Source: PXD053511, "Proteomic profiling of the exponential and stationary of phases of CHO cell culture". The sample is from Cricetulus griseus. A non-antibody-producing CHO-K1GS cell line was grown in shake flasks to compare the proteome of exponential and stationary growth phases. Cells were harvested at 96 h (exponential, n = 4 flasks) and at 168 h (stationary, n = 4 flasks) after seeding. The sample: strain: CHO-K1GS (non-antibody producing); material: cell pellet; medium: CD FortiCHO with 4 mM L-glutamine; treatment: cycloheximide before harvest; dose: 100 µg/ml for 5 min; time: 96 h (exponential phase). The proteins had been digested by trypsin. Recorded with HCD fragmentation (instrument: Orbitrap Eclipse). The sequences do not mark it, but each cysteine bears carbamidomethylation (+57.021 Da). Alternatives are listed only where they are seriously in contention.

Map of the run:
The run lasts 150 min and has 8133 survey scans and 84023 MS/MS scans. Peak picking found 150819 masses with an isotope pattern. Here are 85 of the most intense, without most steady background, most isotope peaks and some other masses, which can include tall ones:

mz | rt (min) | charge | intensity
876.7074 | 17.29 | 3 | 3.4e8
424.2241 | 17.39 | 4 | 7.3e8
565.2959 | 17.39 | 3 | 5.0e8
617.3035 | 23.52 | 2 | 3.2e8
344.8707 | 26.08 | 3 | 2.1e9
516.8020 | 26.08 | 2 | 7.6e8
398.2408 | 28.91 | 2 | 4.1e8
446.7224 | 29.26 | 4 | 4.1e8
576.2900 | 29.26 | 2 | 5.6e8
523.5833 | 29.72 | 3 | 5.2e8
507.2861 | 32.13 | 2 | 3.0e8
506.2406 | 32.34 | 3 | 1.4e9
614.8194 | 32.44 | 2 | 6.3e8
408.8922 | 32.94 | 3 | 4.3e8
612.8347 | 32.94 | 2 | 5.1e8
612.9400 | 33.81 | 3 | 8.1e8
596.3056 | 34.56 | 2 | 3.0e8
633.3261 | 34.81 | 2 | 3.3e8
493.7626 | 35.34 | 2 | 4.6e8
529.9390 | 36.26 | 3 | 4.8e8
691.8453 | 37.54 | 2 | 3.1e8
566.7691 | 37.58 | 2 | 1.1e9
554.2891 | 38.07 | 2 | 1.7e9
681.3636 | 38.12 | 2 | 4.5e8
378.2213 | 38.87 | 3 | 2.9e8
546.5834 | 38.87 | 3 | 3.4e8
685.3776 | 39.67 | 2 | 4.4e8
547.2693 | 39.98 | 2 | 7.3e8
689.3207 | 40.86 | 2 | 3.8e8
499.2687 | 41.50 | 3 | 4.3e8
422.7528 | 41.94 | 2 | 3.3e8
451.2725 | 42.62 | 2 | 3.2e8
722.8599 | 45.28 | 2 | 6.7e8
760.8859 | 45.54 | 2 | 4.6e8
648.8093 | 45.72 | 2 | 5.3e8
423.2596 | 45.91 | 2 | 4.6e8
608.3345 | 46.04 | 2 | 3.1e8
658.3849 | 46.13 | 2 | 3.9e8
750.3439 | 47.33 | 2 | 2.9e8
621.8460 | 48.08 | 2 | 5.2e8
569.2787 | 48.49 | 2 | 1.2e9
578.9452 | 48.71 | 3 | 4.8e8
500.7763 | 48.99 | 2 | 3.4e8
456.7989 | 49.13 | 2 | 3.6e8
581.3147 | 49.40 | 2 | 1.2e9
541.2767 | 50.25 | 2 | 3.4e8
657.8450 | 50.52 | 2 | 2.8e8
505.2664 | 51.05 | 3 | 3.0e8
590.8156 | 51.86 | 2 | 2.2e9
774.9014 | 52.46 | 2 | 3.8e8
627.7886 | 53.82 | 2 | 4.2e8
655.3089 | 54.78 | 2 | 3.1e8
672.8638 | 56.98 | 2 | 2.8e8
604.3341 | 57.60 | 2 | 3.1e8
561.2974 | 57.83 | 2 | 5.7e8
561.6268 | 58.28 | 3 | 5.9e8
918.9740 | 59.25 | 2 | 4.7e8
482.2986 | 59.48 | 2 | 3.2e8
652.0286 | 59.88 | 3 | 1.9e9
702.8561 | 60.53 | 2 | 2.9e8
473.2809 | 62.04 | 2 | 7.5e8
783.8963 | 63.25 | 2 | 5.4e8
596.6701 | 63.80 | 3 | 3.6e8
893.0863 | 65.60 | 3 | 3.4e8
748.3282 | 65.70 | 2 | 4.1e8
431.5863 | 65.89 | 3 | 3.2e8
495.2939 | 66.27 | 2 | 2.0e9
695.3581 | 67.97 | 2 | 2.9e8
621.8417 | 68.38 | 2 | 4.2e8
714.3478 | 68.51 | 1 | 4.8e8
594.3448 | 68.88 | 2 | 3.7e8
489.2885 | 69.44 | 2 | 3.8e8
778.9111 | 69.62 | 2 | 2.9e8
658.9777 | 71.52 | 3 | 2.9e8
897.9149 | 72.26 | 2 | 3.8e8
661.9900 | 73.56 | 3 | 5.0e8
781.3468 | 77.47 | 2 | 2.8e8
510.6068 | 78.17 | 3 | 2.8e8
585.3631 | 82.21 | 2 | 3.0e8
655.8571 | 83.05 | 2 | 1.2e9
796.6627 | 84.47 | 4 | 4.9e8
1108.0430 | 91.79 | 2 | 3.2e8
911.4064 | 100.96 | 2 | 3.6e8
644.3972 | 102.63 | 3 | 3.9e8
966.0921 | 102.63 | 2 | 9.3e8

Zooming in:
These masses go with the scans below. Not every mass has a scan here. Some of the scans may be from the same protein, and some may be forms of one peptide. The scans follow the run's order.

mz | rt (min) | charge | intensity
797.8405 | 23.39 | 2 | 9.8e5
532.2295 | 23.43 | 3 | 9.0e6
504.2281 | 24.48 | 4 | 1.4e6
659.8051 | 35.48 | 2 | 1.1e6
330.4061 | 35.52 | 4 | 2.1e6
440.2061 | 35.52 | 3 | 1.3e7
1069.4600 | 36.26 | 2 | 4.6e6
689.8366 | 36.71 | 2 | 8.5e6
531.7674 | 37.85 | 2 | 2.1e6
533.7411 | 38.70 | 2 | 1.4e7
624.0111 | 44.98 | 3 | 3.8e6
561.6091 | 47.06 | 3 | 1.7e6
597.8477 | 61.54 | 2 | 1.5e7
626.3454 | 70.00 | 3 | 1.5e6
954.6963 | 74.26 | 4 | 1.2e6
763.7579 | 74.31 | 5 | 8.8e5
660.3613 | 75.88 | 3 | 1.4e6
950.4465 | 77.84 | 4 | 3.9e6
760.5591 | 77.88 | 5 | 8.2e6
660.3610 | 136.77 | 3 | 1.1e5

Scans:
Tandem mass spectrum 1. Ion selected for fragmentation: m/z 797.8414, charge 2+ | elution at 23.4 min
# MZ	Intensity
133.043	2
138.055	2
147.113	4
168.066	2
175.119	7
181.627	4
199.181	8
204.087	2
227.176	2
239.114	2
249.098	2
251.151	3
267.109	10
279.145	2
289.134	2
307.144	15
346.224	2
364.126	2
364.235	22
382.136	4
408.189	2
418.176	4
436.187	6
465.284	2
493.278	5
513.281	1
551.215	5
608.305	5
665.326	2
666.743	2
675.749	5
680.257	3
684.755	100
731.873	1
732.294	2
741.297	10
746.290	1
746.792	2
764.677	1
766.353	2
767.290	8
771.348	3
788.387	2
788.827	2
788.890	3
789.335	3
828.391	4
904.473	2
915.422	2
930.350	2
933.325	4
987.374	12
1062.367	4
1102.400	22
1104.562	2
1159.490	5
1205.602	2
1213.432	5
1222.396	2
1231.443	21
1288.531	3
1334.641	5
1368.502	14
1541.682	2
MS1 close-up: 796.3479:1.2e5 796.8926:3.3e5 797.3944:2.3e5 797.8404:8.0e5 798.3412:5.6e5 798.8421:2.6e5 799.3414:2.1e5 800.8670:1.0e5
Assigned peaks: y1 147.113 | y2 307.144 | y3 436.187 | y4 551.215 | y5 680.257 | y6 767.290 | y7 930.350 | y8 987.374 | y9 1102.400 | y10 1231.443 | y11 1368.502 | y11++ 684.755 | y12++ 741.297 | b2 227.176 | b3 364.235 | b4 493.278 | b5 608.305 | b6 665.326 | b7 828.391 | b8 915.422 | b10 1159.490 | b11 1288.531 | y2-H2O 289.134 | y3-H2O 418.176 | y10-H2O 1213.432 | y11-H2O++ 675.749 | y12-H2O++ 732.294 | b3-H2O 346.224 | a2 199.181 | a4 465.284 | p-H2O++ 788.827 | int HE-CO 239.114 | int HE-H2O 249.098 | int IH 251.151 | int HE 267.109 | int HED-H2O 364.126 | int HED 382.136 | imm C(cam) 133.043 | p-H2O++ isotope 789.335
Plausible peptides:
- IIHEDGYSEDECK (0.99)
From: Guanine nucleotide-binding protein G(i) subunit alpha-3 (GNAI3, Q60397)

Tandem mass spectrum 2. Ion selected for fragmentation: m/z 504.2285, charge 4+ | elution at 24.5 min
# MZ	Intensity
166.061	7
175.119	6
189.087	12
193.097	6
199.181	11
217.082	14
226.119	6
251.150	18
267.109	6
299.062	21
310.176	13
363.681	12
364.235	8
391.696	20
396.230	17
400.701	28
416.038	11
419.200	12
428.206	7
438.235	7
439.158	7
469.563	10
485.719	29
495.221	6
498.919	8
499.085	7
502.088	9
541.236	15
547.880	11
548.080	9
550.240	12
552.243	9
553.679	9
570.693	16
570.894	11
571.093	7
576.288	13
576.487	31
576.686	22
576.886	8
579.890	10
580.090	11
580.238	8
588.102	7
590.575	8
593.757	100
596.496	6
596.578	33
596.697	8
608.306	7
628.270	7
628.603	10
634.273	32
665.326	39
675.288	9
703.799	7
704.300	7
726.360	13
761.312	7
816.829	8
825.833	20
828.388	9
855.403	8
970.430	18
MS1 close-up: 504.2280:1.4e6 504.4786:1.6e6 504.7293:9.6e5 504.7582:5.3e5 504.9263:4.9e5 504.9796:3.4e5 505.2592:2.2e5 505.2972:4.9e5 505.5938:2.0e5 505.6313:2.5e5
Against scan 1, this peptide measures about 419.22 Da heavier. The peaks in common include scan 1's b3, b5, b6 and b7. Shifted by that mass: that scan's y2 to 726.360 (y5 here), y3 to 855.403 (y6 here), y4 to 970.430 (y7 here).
Assigned peaks: y2 310.176 | y3 438.235 | y5 726.360 | y5++ 363.681 | y6 855.403 | y6++ 428.206 | y7 970.430 | y7++ 485.719 | y8++ 550.240 | y9++ 593.757 | y10++ 675.288 | y11++ 703.799 | y12++ 761.312 | y13++ 825.833 | y14+++ 596.578 | y15+++ 634.273 | b3 364.235 | b5 608.306 | b6 665.326 | b7 828.388 | y6-H2O++ 419.200 | y8-H2O++ 541.236 | y13-H2O++ 816.829 | a2 199.181 | int SE-CO 189.087 | int SE 217.082 | int IH 251.150 | int HE 267.109 | int HEDG 439.158 | int IHED 495.221 | y11++ isotope 704.300
Plausible peptides:
- IIHEDGYSEDECKQYK (0.99)
From: Guanine nucleotide-binding protein G(i) subunit alpha-3 (GNAI3, Q60397)

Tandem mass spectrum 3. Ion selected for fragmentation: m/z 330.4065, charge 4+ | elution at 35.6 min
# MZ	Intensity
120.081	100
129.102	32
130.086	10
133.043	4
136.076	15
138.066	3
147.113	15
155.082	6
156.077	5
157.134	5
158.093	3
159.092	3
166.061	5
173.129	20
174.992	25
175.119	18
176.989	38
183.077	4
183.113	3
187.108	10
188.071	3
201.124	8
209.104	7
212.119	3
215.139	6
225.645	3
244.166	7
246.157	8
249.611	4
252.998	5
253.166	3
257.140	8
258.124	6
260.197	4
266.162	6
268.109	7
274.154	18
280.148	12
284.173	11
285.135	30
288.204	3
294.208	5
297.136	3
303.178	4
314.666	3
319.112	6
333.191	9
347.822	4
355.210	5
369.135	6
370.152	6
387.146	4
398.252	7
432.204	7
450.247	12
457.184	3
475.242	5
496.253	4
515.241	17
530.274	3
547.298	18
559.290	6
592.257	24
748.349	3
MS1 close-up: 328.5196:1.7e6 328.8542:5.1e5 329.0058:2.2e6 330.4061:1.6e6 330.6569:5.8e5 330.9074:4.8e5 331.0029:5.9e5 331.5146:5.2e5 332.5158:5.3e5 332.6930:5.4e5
Assigned peaks: y1 147.113 | y2 284.173 | y3 355.210 | y4 515.241 | y4++ 258.124 | y5++ 314.666 | b2 285.135 | b3 432.204 | y1-H2O 129.102 | y1-NH3 130.086 | y2-H2O 266.162 | y4-NH3++ 249.611 | a2 257.140 | int CAH 369.135 | int HFGD 457.184 | imm F 120.081 | imm C(cam) 133.043
Plausible peptides:
- FHFGDSLCAHK (0.99)
From: Mitochondrial-processing peptidase subunit beta (Pmpcb, A0A8C2M9B3)

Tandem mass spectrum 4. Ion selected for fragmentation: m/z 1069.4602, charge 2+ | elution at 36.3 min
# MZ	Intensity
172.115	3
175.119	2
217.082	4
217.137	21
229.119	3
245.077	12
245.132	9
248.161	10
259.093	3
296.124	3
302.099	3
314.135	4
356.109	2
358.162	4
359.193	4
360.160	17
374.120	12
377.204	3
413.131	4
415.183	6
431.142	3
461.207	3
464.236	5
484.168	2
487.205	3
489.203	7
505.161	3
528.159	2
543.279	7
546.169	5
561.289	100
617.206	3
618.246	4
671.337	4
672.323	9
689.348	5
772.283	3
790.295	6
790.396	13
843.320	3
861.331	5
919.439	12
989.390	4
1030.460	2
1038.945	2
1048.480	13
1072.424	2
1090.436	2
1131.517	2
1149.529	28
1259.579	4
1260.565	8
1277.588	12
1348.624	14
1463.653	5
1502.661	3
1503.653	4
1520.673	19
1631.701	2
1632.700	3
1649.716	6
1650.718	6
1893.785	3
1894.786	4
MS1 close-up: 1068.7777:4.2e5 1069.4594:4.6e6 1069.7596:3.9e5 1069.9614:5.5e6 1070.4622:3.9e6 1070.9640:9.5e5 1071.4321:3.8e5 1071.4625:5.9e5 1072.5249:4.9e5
Assigned peaks: no ion series assigned
Plausible peptides: none found

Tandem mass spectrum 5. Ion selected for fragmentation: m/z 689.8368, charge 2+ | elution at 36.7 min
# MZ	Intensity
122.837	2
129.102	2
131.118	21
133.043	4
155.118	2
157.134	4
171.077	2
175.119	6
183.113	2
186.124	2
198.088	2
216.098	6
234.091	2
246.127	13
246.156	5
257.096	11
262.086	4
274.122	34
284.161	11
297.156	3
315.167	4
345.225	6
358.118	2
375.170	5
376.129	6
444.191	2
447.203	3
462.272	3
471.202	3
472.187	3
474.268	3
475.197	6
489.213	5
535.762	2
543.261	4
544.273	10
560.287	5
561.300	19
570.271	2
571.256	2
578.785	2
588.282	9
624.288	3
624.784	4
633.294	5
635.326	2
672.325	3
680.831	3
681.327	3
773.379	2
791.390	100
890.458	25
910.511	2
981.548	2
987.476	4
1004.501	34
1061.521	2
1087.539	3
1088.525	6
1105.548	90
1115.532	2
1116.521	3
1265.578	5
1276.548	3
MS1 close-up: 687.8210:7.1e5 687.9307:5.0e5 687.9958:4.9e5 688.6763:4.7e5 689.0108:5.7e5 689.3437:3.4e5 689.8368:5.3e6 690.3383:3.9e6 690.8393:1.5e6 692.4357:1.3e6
Assigned peaks: y1 175.119 | y2 246.156 | y3 345.225 | y4 474.268 | y5 561.300 | y7 791.390 | y8 890.458 | y9 1004.501 | y10 1105.548 | y11 1265.578 | y11++ 633.294 | b2 274.122 | b3 375.170 | b4 489.213 | b5 588.282 | y5-NH3 544.273 | y7-H2O 773.379 | y9-NH3 987.476 | y10-H2O 1087.539 | y10-NH3 1088.525 | y11-H2O++ 624.288 | y11-NH3++ 624.784 | b4-H2O 471.202 | b4-NH3 472.187 | b5-H2O 570.271 | b5-NH3 571.256 | a2 246.127 | a5 560.287 | p-H2O++ 680.831 | p-NH3++ 681.327 | int TN-H2O 198.088 | int TN 216.098 | int CT-CO 234.091 | int CT 262.086 | int TNV-H2O 297.156 | int TNV 315.167 | int CTN-H2O 358.118 | int CTN 376.129 | int CTNV 475.197 | imm C(cam) 133.043
Plausible peptides:
- LCTNVTESEVAR (0.99)
From: Mitochondrial-processing peptidase subunit beta (Pmpcb, A0A8C2M9B3)

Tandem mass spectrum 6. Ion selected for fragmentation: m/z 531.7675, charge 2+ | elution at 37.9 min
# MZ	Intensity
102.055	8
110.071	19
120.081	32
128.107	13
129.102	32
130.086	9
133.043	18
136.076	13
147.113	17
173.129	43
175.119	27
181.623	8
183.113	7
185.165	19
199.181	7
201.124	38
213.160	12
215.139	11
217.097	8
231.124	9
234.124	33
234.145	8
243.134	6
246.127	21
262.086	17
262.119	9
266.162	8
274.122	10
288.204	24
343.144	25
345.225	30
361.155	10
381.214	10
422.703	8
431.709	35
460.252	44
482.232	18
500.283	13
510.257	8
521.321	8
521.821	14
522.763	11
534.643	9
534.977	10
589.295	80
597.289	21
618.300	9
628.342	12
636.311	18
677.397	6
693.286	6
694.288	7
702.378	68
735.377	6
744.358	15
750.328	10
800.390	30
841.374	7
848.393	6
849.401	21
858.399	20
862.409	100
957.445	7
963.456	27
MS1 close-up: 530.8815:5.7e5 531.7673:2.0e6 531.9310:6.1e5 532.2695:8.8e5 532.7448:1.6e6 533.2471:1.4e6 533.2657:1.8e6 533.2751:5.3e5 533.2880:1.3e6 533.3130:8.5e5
Assigned peaks: y1 175.119 | y2 288.204 | y3 345.225 | y4 460.252 | y5 589.295 | y6 702.378 | y7 862.409 | y7++ 431.709 | y8 963.456 | y8++ 482.232 | b2 201.124 | b3 361.155 | y7-H2O++ 422.703 | b2-H2O 183.113 | b3-H2O 343.144 | a2 173.129 | p-H2O++ 522.763 | int LE-CO 215.139 | int LE 243.134 | int CL-CO 246.127 | int TC 262.086 | int CL 274.122 | imm E 102.055 | imm C(cam) 133.043
Plausible peptides:
- VTCLEN[Deamidated]GLR (0.99)
From: Mitochondrial-processing peptidase subunit beta (Pmpcb, A0A8C2M9B3)

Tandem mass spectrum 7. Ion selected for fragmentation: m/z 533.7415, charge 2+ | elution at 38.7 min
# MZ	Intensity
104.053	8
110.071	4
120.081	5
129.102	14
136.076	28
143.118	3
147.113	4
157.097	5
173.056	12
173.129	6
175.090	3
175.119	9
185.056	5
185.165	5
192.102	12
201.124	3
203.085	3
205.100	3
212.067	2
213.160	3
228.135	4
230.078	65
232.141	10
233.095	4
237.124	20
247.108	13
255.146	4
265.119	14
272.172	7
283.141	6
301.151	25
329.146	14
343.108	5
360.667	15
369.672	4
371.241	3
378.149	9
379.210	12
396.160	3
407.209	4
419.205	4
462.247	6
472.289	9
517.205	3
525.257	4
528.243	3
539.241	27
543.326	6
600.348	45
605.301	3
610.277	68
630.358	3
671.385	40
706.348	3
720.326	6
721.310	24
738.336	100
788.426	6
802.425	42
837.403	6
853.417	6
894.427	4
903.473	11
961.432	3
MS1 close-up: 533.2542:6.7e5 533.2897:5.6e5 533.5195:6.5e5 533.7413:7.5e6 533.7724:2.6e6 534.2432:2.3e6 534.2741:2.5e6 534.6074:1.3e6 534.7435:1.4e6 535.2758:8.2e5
Assigned peaks: y1 175.119 | y2 232.141 | y3 379.210 | y4 539.241 | y5 610.277 | y6 738.336 | y6++ 369.672 | y7 837.403 | y7++ 419.205 | y8 894.427 | b2 173.056 | b3 230.078 | b4 329.146 | b6 528.243 | y6-NH3 721.310 | b3-H2O 212.067 | a4 301.151 | int GV-CO 129.102 | int GV 157.097 | int VQ 228.135 | imm F 120.081
Plausible peptides:
- DGGVQACFGR (0.99)
From: Guanine nucleotide-binding protein G(i) subunit alpha-3 (GNAI3, Q60397)
Probably co-isolated: YTMAGATVPR (2+), giving b2 265.119 | y2 272.172 | y3 371.241 | b3 396.160 | y4 472.289 | y5 543.326 | y6 600.348 | y7 671.385 | y8 802.425 | y9 903.473

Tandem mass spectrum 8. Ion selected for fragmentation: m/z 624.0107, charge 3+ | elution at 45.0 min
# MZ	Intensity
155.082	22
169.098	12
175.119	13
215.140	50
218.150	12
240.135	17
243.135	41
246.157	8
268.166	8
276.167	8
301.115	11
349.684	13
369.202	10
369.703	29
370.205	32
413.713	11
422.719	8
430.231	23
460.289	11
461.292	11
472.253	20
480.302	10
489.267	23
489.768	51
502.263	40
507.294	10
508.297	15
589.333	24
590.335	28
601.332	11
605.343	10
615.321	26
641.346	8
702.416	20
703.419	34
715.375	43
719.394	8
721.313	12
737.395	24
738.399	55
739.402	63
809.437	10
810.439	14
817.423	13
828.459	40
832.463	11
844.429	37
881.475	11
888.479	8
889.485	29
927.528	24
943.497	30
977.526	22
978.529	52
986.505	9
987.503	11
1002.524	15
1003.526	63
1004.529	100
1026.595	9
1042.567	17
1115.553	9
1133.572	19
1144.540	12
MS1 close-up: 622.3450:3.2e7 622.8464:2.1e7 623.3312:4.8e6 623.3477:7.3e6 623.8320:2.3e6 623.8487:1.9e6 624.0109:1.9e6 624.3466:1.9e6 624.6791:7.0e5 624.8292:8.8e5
Assigned peaks: y1 175.119 | y2 276.167 | y4 502.263 | y5 601.332 | y6 715.375 | y7 828.459 | y8 927.528 | y9 1026.595 | b6 615.321 | b8 844.429 | b8++ 422.719 | b9 943.497 | b9++ 472.253 | b10 1042.567 | b7-H2O++ 349.684 | b8-H2O++ 413.713
Plausible peptides:
- RSTQAATQVVLNVPETR (0.99)
From: Mitochondrial-processing peptidase subunit beta (Pmpcb, A0A8C2M9B3)

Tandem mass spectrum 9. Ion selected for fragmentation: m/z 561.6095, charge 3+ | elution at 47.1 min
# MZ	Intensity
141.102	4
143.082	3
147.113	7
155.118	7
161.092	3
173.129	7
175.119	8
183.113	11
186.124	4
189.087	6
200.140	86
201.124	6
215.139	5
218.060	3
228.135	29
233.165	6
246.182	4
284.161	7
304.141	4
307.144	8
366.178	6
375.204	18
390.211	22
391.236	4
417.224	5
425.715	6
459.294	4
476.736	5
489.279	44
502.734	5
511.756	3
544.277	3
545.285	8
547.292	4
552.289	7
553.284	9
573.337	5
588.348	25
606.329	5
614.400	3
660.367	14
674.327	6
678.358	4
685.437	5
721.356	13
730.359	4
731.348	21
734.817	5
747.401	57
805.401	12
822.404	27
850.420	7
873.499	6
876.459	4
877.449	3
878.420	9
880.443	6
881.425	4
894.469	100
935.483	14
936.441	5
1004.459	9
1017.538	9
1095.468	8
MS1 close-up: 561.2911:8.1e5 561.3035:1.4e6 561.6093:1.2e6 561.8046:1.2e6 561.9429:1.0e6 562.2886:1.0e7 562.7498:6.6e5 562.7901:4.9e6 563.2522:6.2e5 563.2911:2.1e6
Assigned peaks: no ion series assigned
Plausible peptides: no confident match
Some peaks fit a peptide that may have been co-isolated: NLFSSNGGVVK (2+), giving y1 147.113 | b2 228.135 | y2 246.182 | b3 375.204 | y5 459.294 | y6 573.337 | y7 660.367 | y8 747.401 | y9 894.469

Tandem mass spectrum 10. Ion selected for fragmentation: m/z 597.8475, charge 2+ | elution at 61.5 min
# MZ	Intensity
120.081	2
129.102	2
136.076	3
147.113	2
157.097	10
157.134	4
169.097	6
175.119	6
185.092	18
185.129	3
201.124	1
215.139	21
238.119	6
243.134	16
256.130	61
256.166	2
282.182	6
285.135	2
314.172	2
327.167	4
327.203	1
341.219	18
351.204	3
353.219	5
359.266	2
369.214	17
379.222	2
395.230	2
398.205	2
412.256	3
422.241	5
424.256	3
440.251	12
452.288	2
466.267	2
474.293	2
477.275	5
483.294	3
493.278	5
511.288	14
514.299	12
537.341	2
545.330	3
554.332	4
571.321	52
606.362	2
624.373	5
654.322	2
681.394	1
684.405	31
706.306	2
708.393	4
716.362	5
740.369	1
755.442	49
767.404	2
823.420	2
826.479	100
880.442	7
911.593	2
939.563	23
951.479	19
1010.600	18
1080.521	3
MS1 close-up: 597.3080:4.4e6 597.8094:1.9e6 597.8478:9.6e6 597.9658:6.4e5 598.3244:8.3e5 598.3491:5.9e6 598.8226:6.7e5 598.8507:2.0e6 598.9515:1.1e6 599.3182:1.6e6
Assigned peaks: y1 175.119 | y4 514.299 | y5 571.321 | y6 684.405 | y7 755.442 | y8 826.479 | y9 939.563 | y10 1010.600 | y11++ 554.332 | b2 185.092 | b3 256.130 | b4 369.214 | b5 440.251 | b6 511.288 | b7 624.373 | b8 681.394 | y11-H2O++ 545.330 | b3-H2O 238.119 | b4-H2O 351.204 | b5-H2O 422.241 | b6-H2O 493.278 | b7-H2O 606.362 | a2 157.097 | a4 341.219 | a5 412.256 | a6 483.294 | int AI-CO 157.134 | int PA 169.097 | int AI 185.129 | int AIA 256.166 | int PAI 282.182 | int AIAA 327.203 | int PAIA 353.219 | int PAIAA 424.256 | int PAIAAL 537.341
Plausible peptides:
- SPAIAALGPIER (0.99)
From: Mitochondrial-processing peptidase subunit beta (Pmpcb, A0A8C2M9B3)
Probably co-isolated: LEAGDYADLVK (2+), giving y1 147.113 | b2 243.134 | b3 314.172 | y3 359.266 | y4 474.293 | y6 708.393 | y7 823.420 | y8 880.442 | y9 951.479 | y10 1080.521

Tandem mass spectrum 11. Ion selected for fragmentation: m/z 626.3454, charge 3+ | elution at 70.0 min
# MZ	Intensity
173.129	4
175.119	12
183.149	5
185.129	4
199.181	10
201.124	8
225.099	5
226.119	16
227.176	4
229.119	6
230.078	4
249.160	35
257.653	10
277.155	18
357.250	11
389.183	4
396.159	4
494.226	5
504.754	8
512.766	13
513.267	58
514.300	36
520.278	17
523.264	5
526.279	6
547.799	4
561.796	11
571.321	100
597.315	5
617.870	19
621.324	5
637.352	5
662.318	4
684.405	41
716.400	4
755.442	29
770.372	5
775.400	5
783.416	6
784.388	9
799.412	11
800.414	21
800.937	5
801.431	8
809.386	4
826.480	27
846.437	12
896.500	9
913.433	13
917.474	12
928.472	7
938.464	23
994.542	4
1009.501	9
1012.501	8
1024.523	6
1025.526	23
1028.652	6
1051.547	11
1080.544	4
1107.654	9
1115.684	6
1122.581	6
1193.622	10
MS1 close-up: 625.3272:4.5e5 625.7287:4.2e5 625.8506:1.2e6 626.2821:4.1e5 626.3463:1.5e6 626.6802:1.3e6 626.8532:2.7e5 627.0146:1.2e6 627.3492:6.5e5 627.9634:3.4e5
Relative to scan 10, the neutral mass is about 682.33 Da heavier. Shared peaks include scan 10's y1, y4, y5, y6, y7 and y8. Shifted by that mass: that scan's b3 to 938.464 (b8 here), b4 to 1051.547 (b9 here), b5 to 1122.581 (b10 here), b6 to 1193.622 (b11 here).
Assigned peaks: y1 175.119 | y4 514.300 | y4++ 257.653 | y5 571.321 | y6 684.405 | y7 755.442 | y8 826.480 | y11 1107.654 | y15++ 800.937 | b2 277.155 | b6 770.372 | b8 938.464 | b9 1051.547 | b9++ 526.279 | b10 1122.581 | b10++ 561.796 | b11 1193.622 | b11++ 597.315 | a2 249.160 | int AI 185.129 | int YDKS 494.226 | int IYDK 520.278
Plausible peptides:
- YIYDKSPAIAALGPIER (0.99)
From: Mitochondrial-processing peptidase subunit beta (Pmpcb, A0A8C2M9B3)

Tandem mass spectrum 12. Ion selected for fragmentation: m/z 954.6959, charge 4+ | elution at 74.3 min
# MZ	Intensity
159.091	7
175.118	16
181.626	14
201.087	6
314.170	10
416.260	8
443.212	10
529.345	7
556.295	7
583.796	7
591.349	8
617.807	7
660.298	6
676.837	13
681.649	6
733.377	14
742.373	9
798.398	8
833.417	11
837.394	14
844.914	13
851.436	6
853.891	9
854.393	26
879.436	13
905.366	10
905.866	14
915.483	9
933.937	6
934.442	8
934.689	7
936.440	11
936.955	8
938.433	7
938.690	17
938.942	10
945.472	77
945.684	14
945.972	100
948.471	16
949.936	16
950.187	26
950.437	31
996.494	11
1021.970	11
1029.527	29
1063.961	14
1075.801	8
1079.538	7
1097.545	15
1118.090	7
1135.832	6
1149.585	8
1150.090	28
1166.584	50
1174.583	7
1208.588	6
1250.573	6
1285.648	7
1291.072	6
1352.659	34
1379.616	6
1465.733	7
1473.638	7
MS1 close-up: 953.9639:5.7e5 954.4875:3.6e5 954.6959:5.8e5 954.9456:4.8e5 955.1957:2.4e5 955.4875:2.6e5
Assigned peaks: y5 591.349 | y8 996.494 | y9 1097.545 | y10++ 617.807 | y14++ 844.914 | y17++ 1021.970 | y17+++ 681.649 | b13 1473.638 | b18++ 1063.961 | b22++ 1291.072 | y9-H2O 1079.538 | p-CH4SO++++ 938.433 | p-H2O++++ 949.936 | p-NH3++++ 950.187 | imm W 159.091 | p-CH4SO++++ isotope 938.690 | p-CH4SO++++ 2nd isotope 938.942 | p-NH3++++ isotope 950.437
Plausible peptides:
- EVM[Oxidation]TVDHTSTNLEWLHGCPPPYHTFEEPTFVK at M+1 (0.60)
From: Cytochrome c oxidase subunit 1 (COX1, Q27PQ3), if the peptide is right

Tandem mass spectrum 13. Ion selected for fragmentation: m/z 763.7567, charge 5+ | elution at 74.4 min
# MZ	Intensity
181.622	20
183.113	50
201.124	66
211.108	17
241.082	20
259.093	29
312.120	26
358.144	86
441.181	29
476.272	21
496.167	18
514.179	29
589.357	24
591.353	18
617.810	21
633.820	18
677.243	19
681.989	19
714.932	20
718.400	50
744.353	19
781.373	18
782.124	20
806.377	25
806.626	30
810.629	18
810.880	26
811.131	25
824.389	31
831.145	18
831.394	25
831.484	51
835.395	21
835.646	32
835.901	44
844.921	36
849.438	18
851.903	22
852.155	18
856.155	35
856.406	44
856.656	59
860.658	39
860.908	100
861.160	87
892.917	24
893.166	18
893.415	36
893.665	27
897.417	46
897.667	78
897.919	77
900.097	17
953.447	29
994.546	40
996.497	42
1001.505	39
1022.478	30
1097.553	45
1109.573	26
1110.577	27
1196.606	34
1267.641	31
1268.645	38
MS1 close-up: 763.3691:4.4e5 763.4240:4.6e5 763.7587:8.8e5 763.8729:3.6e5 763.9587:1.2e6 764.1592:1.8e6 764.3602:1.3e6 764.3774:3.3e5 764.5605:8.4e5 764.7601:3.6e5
Assigned peaks: y5 591.353 | y7 849.438 | y8 996.497 | y9 1097.553 | y10++ 617.810 | y14++ 844.921 | y16++ 953.447 | y19+++ 781.373 | y20+++ 824.389 | y22+++ 900.097 | b2-H2O 211.108 | b3-H2O 358.144 | a2 201.124
Plausible peptides:
- EVM[Oxidation]TVDHTSTNLEWLHGCPPPYHTFEEPTFVK (0.90)
From: Cytochrome c oxidase subunit 1 (COX1, Q27PQ3)

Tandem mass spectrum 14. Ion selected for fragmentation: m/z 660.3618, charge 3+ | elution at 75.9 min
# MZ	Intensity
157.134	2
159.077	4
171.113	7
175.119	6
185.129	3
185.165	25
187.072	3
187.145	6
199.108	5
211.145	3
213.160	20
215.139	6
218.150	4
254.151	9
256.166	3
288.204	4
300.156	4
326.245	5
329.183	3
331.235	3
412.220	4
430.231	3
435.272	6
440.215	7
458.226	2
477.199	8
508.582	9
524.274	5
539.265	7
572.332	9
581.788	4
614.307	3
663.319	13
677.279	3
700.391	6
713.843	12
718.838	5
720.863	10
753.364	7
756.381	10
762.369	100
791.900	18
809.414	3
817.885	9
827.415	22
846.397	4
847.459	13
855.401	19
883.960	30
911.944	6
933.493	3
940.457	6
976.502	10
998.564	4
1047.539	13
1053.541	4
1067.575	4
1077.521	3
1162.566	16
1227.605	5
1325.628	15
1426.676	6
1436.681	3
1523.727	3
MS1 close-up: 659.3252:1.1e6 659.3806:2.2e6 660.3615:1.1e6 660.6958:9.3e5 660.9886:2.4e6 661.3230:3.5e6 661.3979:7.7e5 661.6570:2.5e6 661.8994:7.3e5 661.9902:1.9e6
Assigned peaks: y2 218.150 | y3 331.235 | y9 1067.575 | y10 1227.605 | y10++ 614.307 | y13++ 720.863 | y14++ 756.381 | y15++ 791.900 | y16++ 827.415 | y17++ 883.960 | y18++ 933.493 | b2 213.160 | b3 326.245 | a2 185.165 | int LAA 256.166
Plausible peptides:
- IVLAAAGGVCHDELLELAK (0.99)
From: Mitochondrial-processing peptidase subunit beta (Pmpcb, A0A8C2M9B3)
Probably co-isolated: GTLGEPTYDAEFQHFLR (3+), giving b2 159.077 | y1 175.119 | y2 288.204 | b4 329.183 | y3 435.272 | b5 458.226 | y4 572.332 | y5 700.391 | y6 847.459 | y7 976.502 | y8 1047.539 | y9 1162.566 | y10 1325.628 | y11 1426.676 | y12 1523.727

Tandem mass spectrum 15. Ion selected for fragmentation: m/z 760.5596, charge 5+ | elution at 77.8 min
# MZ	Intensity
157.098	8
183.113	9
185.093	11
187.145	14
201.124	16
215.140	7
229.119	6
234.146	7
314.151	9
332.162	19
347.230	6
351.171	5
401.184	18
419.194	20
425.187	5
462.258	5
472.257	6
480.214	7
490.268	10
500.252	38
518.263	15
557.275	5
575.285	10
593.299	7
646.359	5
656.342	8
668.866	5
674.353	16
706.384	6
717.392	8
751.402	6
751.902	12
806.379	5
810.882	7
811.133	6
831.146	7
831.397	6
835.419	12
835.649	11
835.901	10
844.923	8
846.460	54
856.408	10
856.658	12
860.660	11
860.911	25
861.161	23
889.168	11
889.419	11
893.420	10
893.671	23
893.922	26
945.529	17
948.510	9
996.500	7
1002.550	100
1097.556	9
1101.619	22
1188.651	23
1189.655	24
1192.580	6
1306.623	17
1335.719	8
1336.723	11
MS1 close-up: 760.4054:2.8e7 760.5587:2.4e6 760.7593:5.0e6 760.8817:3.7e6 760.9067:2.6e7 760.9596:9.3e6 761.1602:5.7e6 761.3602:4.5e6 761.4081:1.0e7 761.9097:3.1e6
Compared with scan 13, the neutral mass is about 15.99 Da lighter. Shared peaks include scan 13's y8, y9 and y14++.
Assigned peaks: y8 996.500 | y9 1097.556 | y14++ 844.923 | b2 229.119 | y14-H2O++ 835.901 | a2 201.124 | a3 332.162
Plausible peptides:
- EVMTVDHTSTNLEWLHGCPPPYHTFEEPTFVK (0.60)
From: Cytochrome c oxidase subunit 1 (COX1, Q27PQ3), if the peptide is right
Probably co-isolated: SPFSVGVSPSLDLSK (2+), giving b2 185.093 | y2 234.146 | y3 347.230 | b4 419.194 | y4 462.258 | b5 518.263 | b6 575.285 | b7 674.353 | y8 846.460 | y9 945.529 | y10 1002.550 | y11 1101.619 | y12 1188.651 | y13 1335.719

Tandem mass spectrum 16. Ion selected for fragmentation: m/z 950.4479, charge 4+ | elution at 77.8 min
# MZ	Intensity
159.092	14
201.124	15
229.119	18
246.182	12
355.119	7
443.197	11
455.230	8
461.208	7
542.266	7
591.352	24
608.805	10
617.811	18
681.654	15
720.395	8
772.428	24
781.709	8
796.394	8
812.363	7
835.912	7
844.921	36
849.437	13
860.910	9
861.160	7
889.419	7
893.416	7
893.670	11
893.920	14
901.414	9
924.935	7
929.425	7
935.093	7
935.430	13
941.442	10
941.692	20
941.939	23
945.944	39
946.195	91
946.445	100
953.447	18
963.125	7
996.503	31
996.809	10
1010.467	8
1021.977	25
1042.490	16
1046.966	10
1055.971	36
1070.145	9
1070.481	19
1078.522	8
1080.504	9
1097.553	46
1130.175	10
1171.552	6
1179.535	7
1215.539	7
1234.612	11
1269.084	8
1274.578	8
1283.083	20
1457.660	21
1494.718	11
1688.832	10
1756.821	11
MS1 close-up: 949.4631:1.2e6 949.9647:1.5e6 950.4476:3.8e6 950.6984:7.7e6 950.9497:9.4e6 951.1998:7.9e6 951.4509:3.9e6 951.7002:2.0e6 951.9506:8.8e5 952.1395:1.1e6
Against scan 13, this peptide measures about 15.98 Da lighter. The peaks in common include that scan's y5, y7, y8, y9, y10++, y14++ and y16++.
Assigned peaks: y2 246.182 | y5 591.352 | y6 720.395 | y7 849.437 | y8 996.503 | y9 1097.553 | y10 1234.612 | y10++ 617.811 | y12 1494.718 | y13++ 796.394 | y14 1688.832 | y14++ 844.921 | y15++ 924.935 | y16++ 953.447 | y17++ 1021.977 | y17+++ 681.654 | y18++ 1078.522 | y19++ 1171.552 | y27+++ 1080.504 | y30++++ 893.416 | b2 229.119 | b4 461.208 | b7 812.363 | b11 1215.539 | b13 1457.660 | b15 1756.821 | b18++ 1055.971 | b22++ 1283.083 | b23+++ 901.414 | b24+++ 935.093 | b27+++ 1070.145 | y10-H2O++ 608.805 | y14-H2O++ 835.912 | b4-H2O 443.197 | b5-H2O 542.266 | b18-H2O++ 1046.966 | b22-NH3++ 1274.578 | a2 201.124 | p-H2O++++ 945.944 | p-NH3++++ 946.195 | int HGC 355.119 | int PPPY 455.230 | imm W 159.092 | y30++++ isotope 893.670 | y30++++ 2nd isotope 893.920 | b24+++ isotope 935.430 | p-NH3++++ isotope 946.445 | b27+++ isotope 1070.481
Plausible peptides:
- EVMTVDHTSTNLEWLHGCPPPYHTFEEPTFVK (0.99)
From: Cytochrome c oxidase subunit 1 (COX1, Q27PQ3)

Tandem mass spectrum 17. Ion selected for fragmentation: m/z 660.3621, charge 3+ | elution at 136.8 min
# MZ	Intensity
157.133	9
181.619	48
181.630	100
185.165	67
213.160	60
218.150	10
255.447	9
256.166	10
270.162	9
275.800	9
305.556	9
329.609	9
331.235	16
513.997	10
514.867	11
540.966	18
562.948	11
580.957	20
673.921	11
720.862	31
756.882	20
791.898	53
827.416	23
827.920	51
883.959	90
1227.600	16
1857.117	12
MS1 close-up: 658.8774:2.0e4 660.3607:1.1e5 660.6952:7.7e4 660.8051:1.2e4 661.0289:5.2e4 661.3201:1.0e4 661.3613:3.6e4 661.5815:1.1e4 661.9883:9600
Same precursor as scan 14, but 61 min later. Shared peaks include scan 14's b2, y2, y3, y10, y13++, y15++, y16++ and y17++.
Assigned peaks: y2 218.150 | y3 331.235 | y10 1227.600 | y13++ 720.862 | y15++ 791.898 | y16++ 827.416 | y17++ 883.959 | b2 213.160 | a2 185.165 | int LAA 256.166
Plausible peptides:
- IVLAAAGGVCHDELLELAK (0.90)
From: Mitochondrial-processing peptidase subunit beta (Pmpcb, A0A8C2M9B3)

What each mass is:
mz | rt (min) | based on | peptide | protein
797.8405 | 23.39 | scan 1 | IIHEDGYSEDECK | GNAI3
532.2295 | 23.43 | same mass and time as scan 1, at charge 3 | IIHEDGYSEDECK | GNAI3
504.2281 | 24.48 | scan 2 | IIHEDGYSEDECKQYK | GNAI3
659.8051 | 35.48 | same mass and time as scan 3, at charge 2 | FHFGDSLCAHK | Pmpcb
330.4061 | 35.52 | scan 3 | FHFGDSLCAHK | Pmpcb
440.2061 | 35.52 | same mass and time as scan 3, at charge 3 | FHFGDSLCAHK | Pmpcb
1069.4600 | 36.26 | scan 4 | unassigned | -
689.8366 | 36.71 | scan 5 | LCTNVTESEVAR | Pmpcb
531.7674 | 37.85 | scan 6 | VTCLEN[Deamidated]GLR | Pmpcb
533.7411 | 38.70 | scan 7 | DGGVQACFGR | GNAI3
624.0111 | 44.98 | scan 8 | RSTQAATQVVLNVPETR | Pmpcb
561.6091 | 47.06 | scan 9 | unassigned | -
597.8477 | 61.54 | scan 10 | SPAIAALGPIER | Pmpcb
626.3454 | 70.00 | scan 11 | YIYDKSPAIAALGPIER | Pmpcb
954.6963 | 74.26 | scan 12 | EVM[Oxidation]TVDHTSTNLEWLHGCPPPYHTFEEPTFVK at M+1 (uncertain) | COX1, if the peptide is right
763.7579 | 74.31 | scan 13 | EVM[Oxidation]TVDHTSTNLEWLHGCPPPYHTFEEPTFVK | COX1
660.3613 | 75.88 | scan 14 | IVLAAAGGVCHDELLELAK | Pmpcb
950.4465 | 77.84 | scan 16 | EVMTVDHTSTNLEWLHGCPPPYHTFEEPTFVK | COX1
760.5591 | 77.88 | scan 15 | EVMTVDHTSTNLEWLHGCPPPYHTFEEPTFVK (uncertain) | COX1, if the peptide is right
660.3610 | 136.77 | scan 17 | IVLAAAGGVCHDELLELAK | Pmpcb

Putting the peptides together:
- Scans 1, 2 and 7: 3 peptides of Guanine nucleotide-binding protein G(i) subunit alpha-3 (GNAI3, Q60397). These scans cover residues 55-70 and 133-142 of its 354 residues.
- Scans 3, 5, 6, 8, 10, 11, 14 and 17: 7 peptides of Mitochondrial-processing peptidase subunit beta (Pmpcb, A0A8C2M9B3). These scans cover residues 43-68, 239-268, 388-399 and 457-473 of its 489 residues.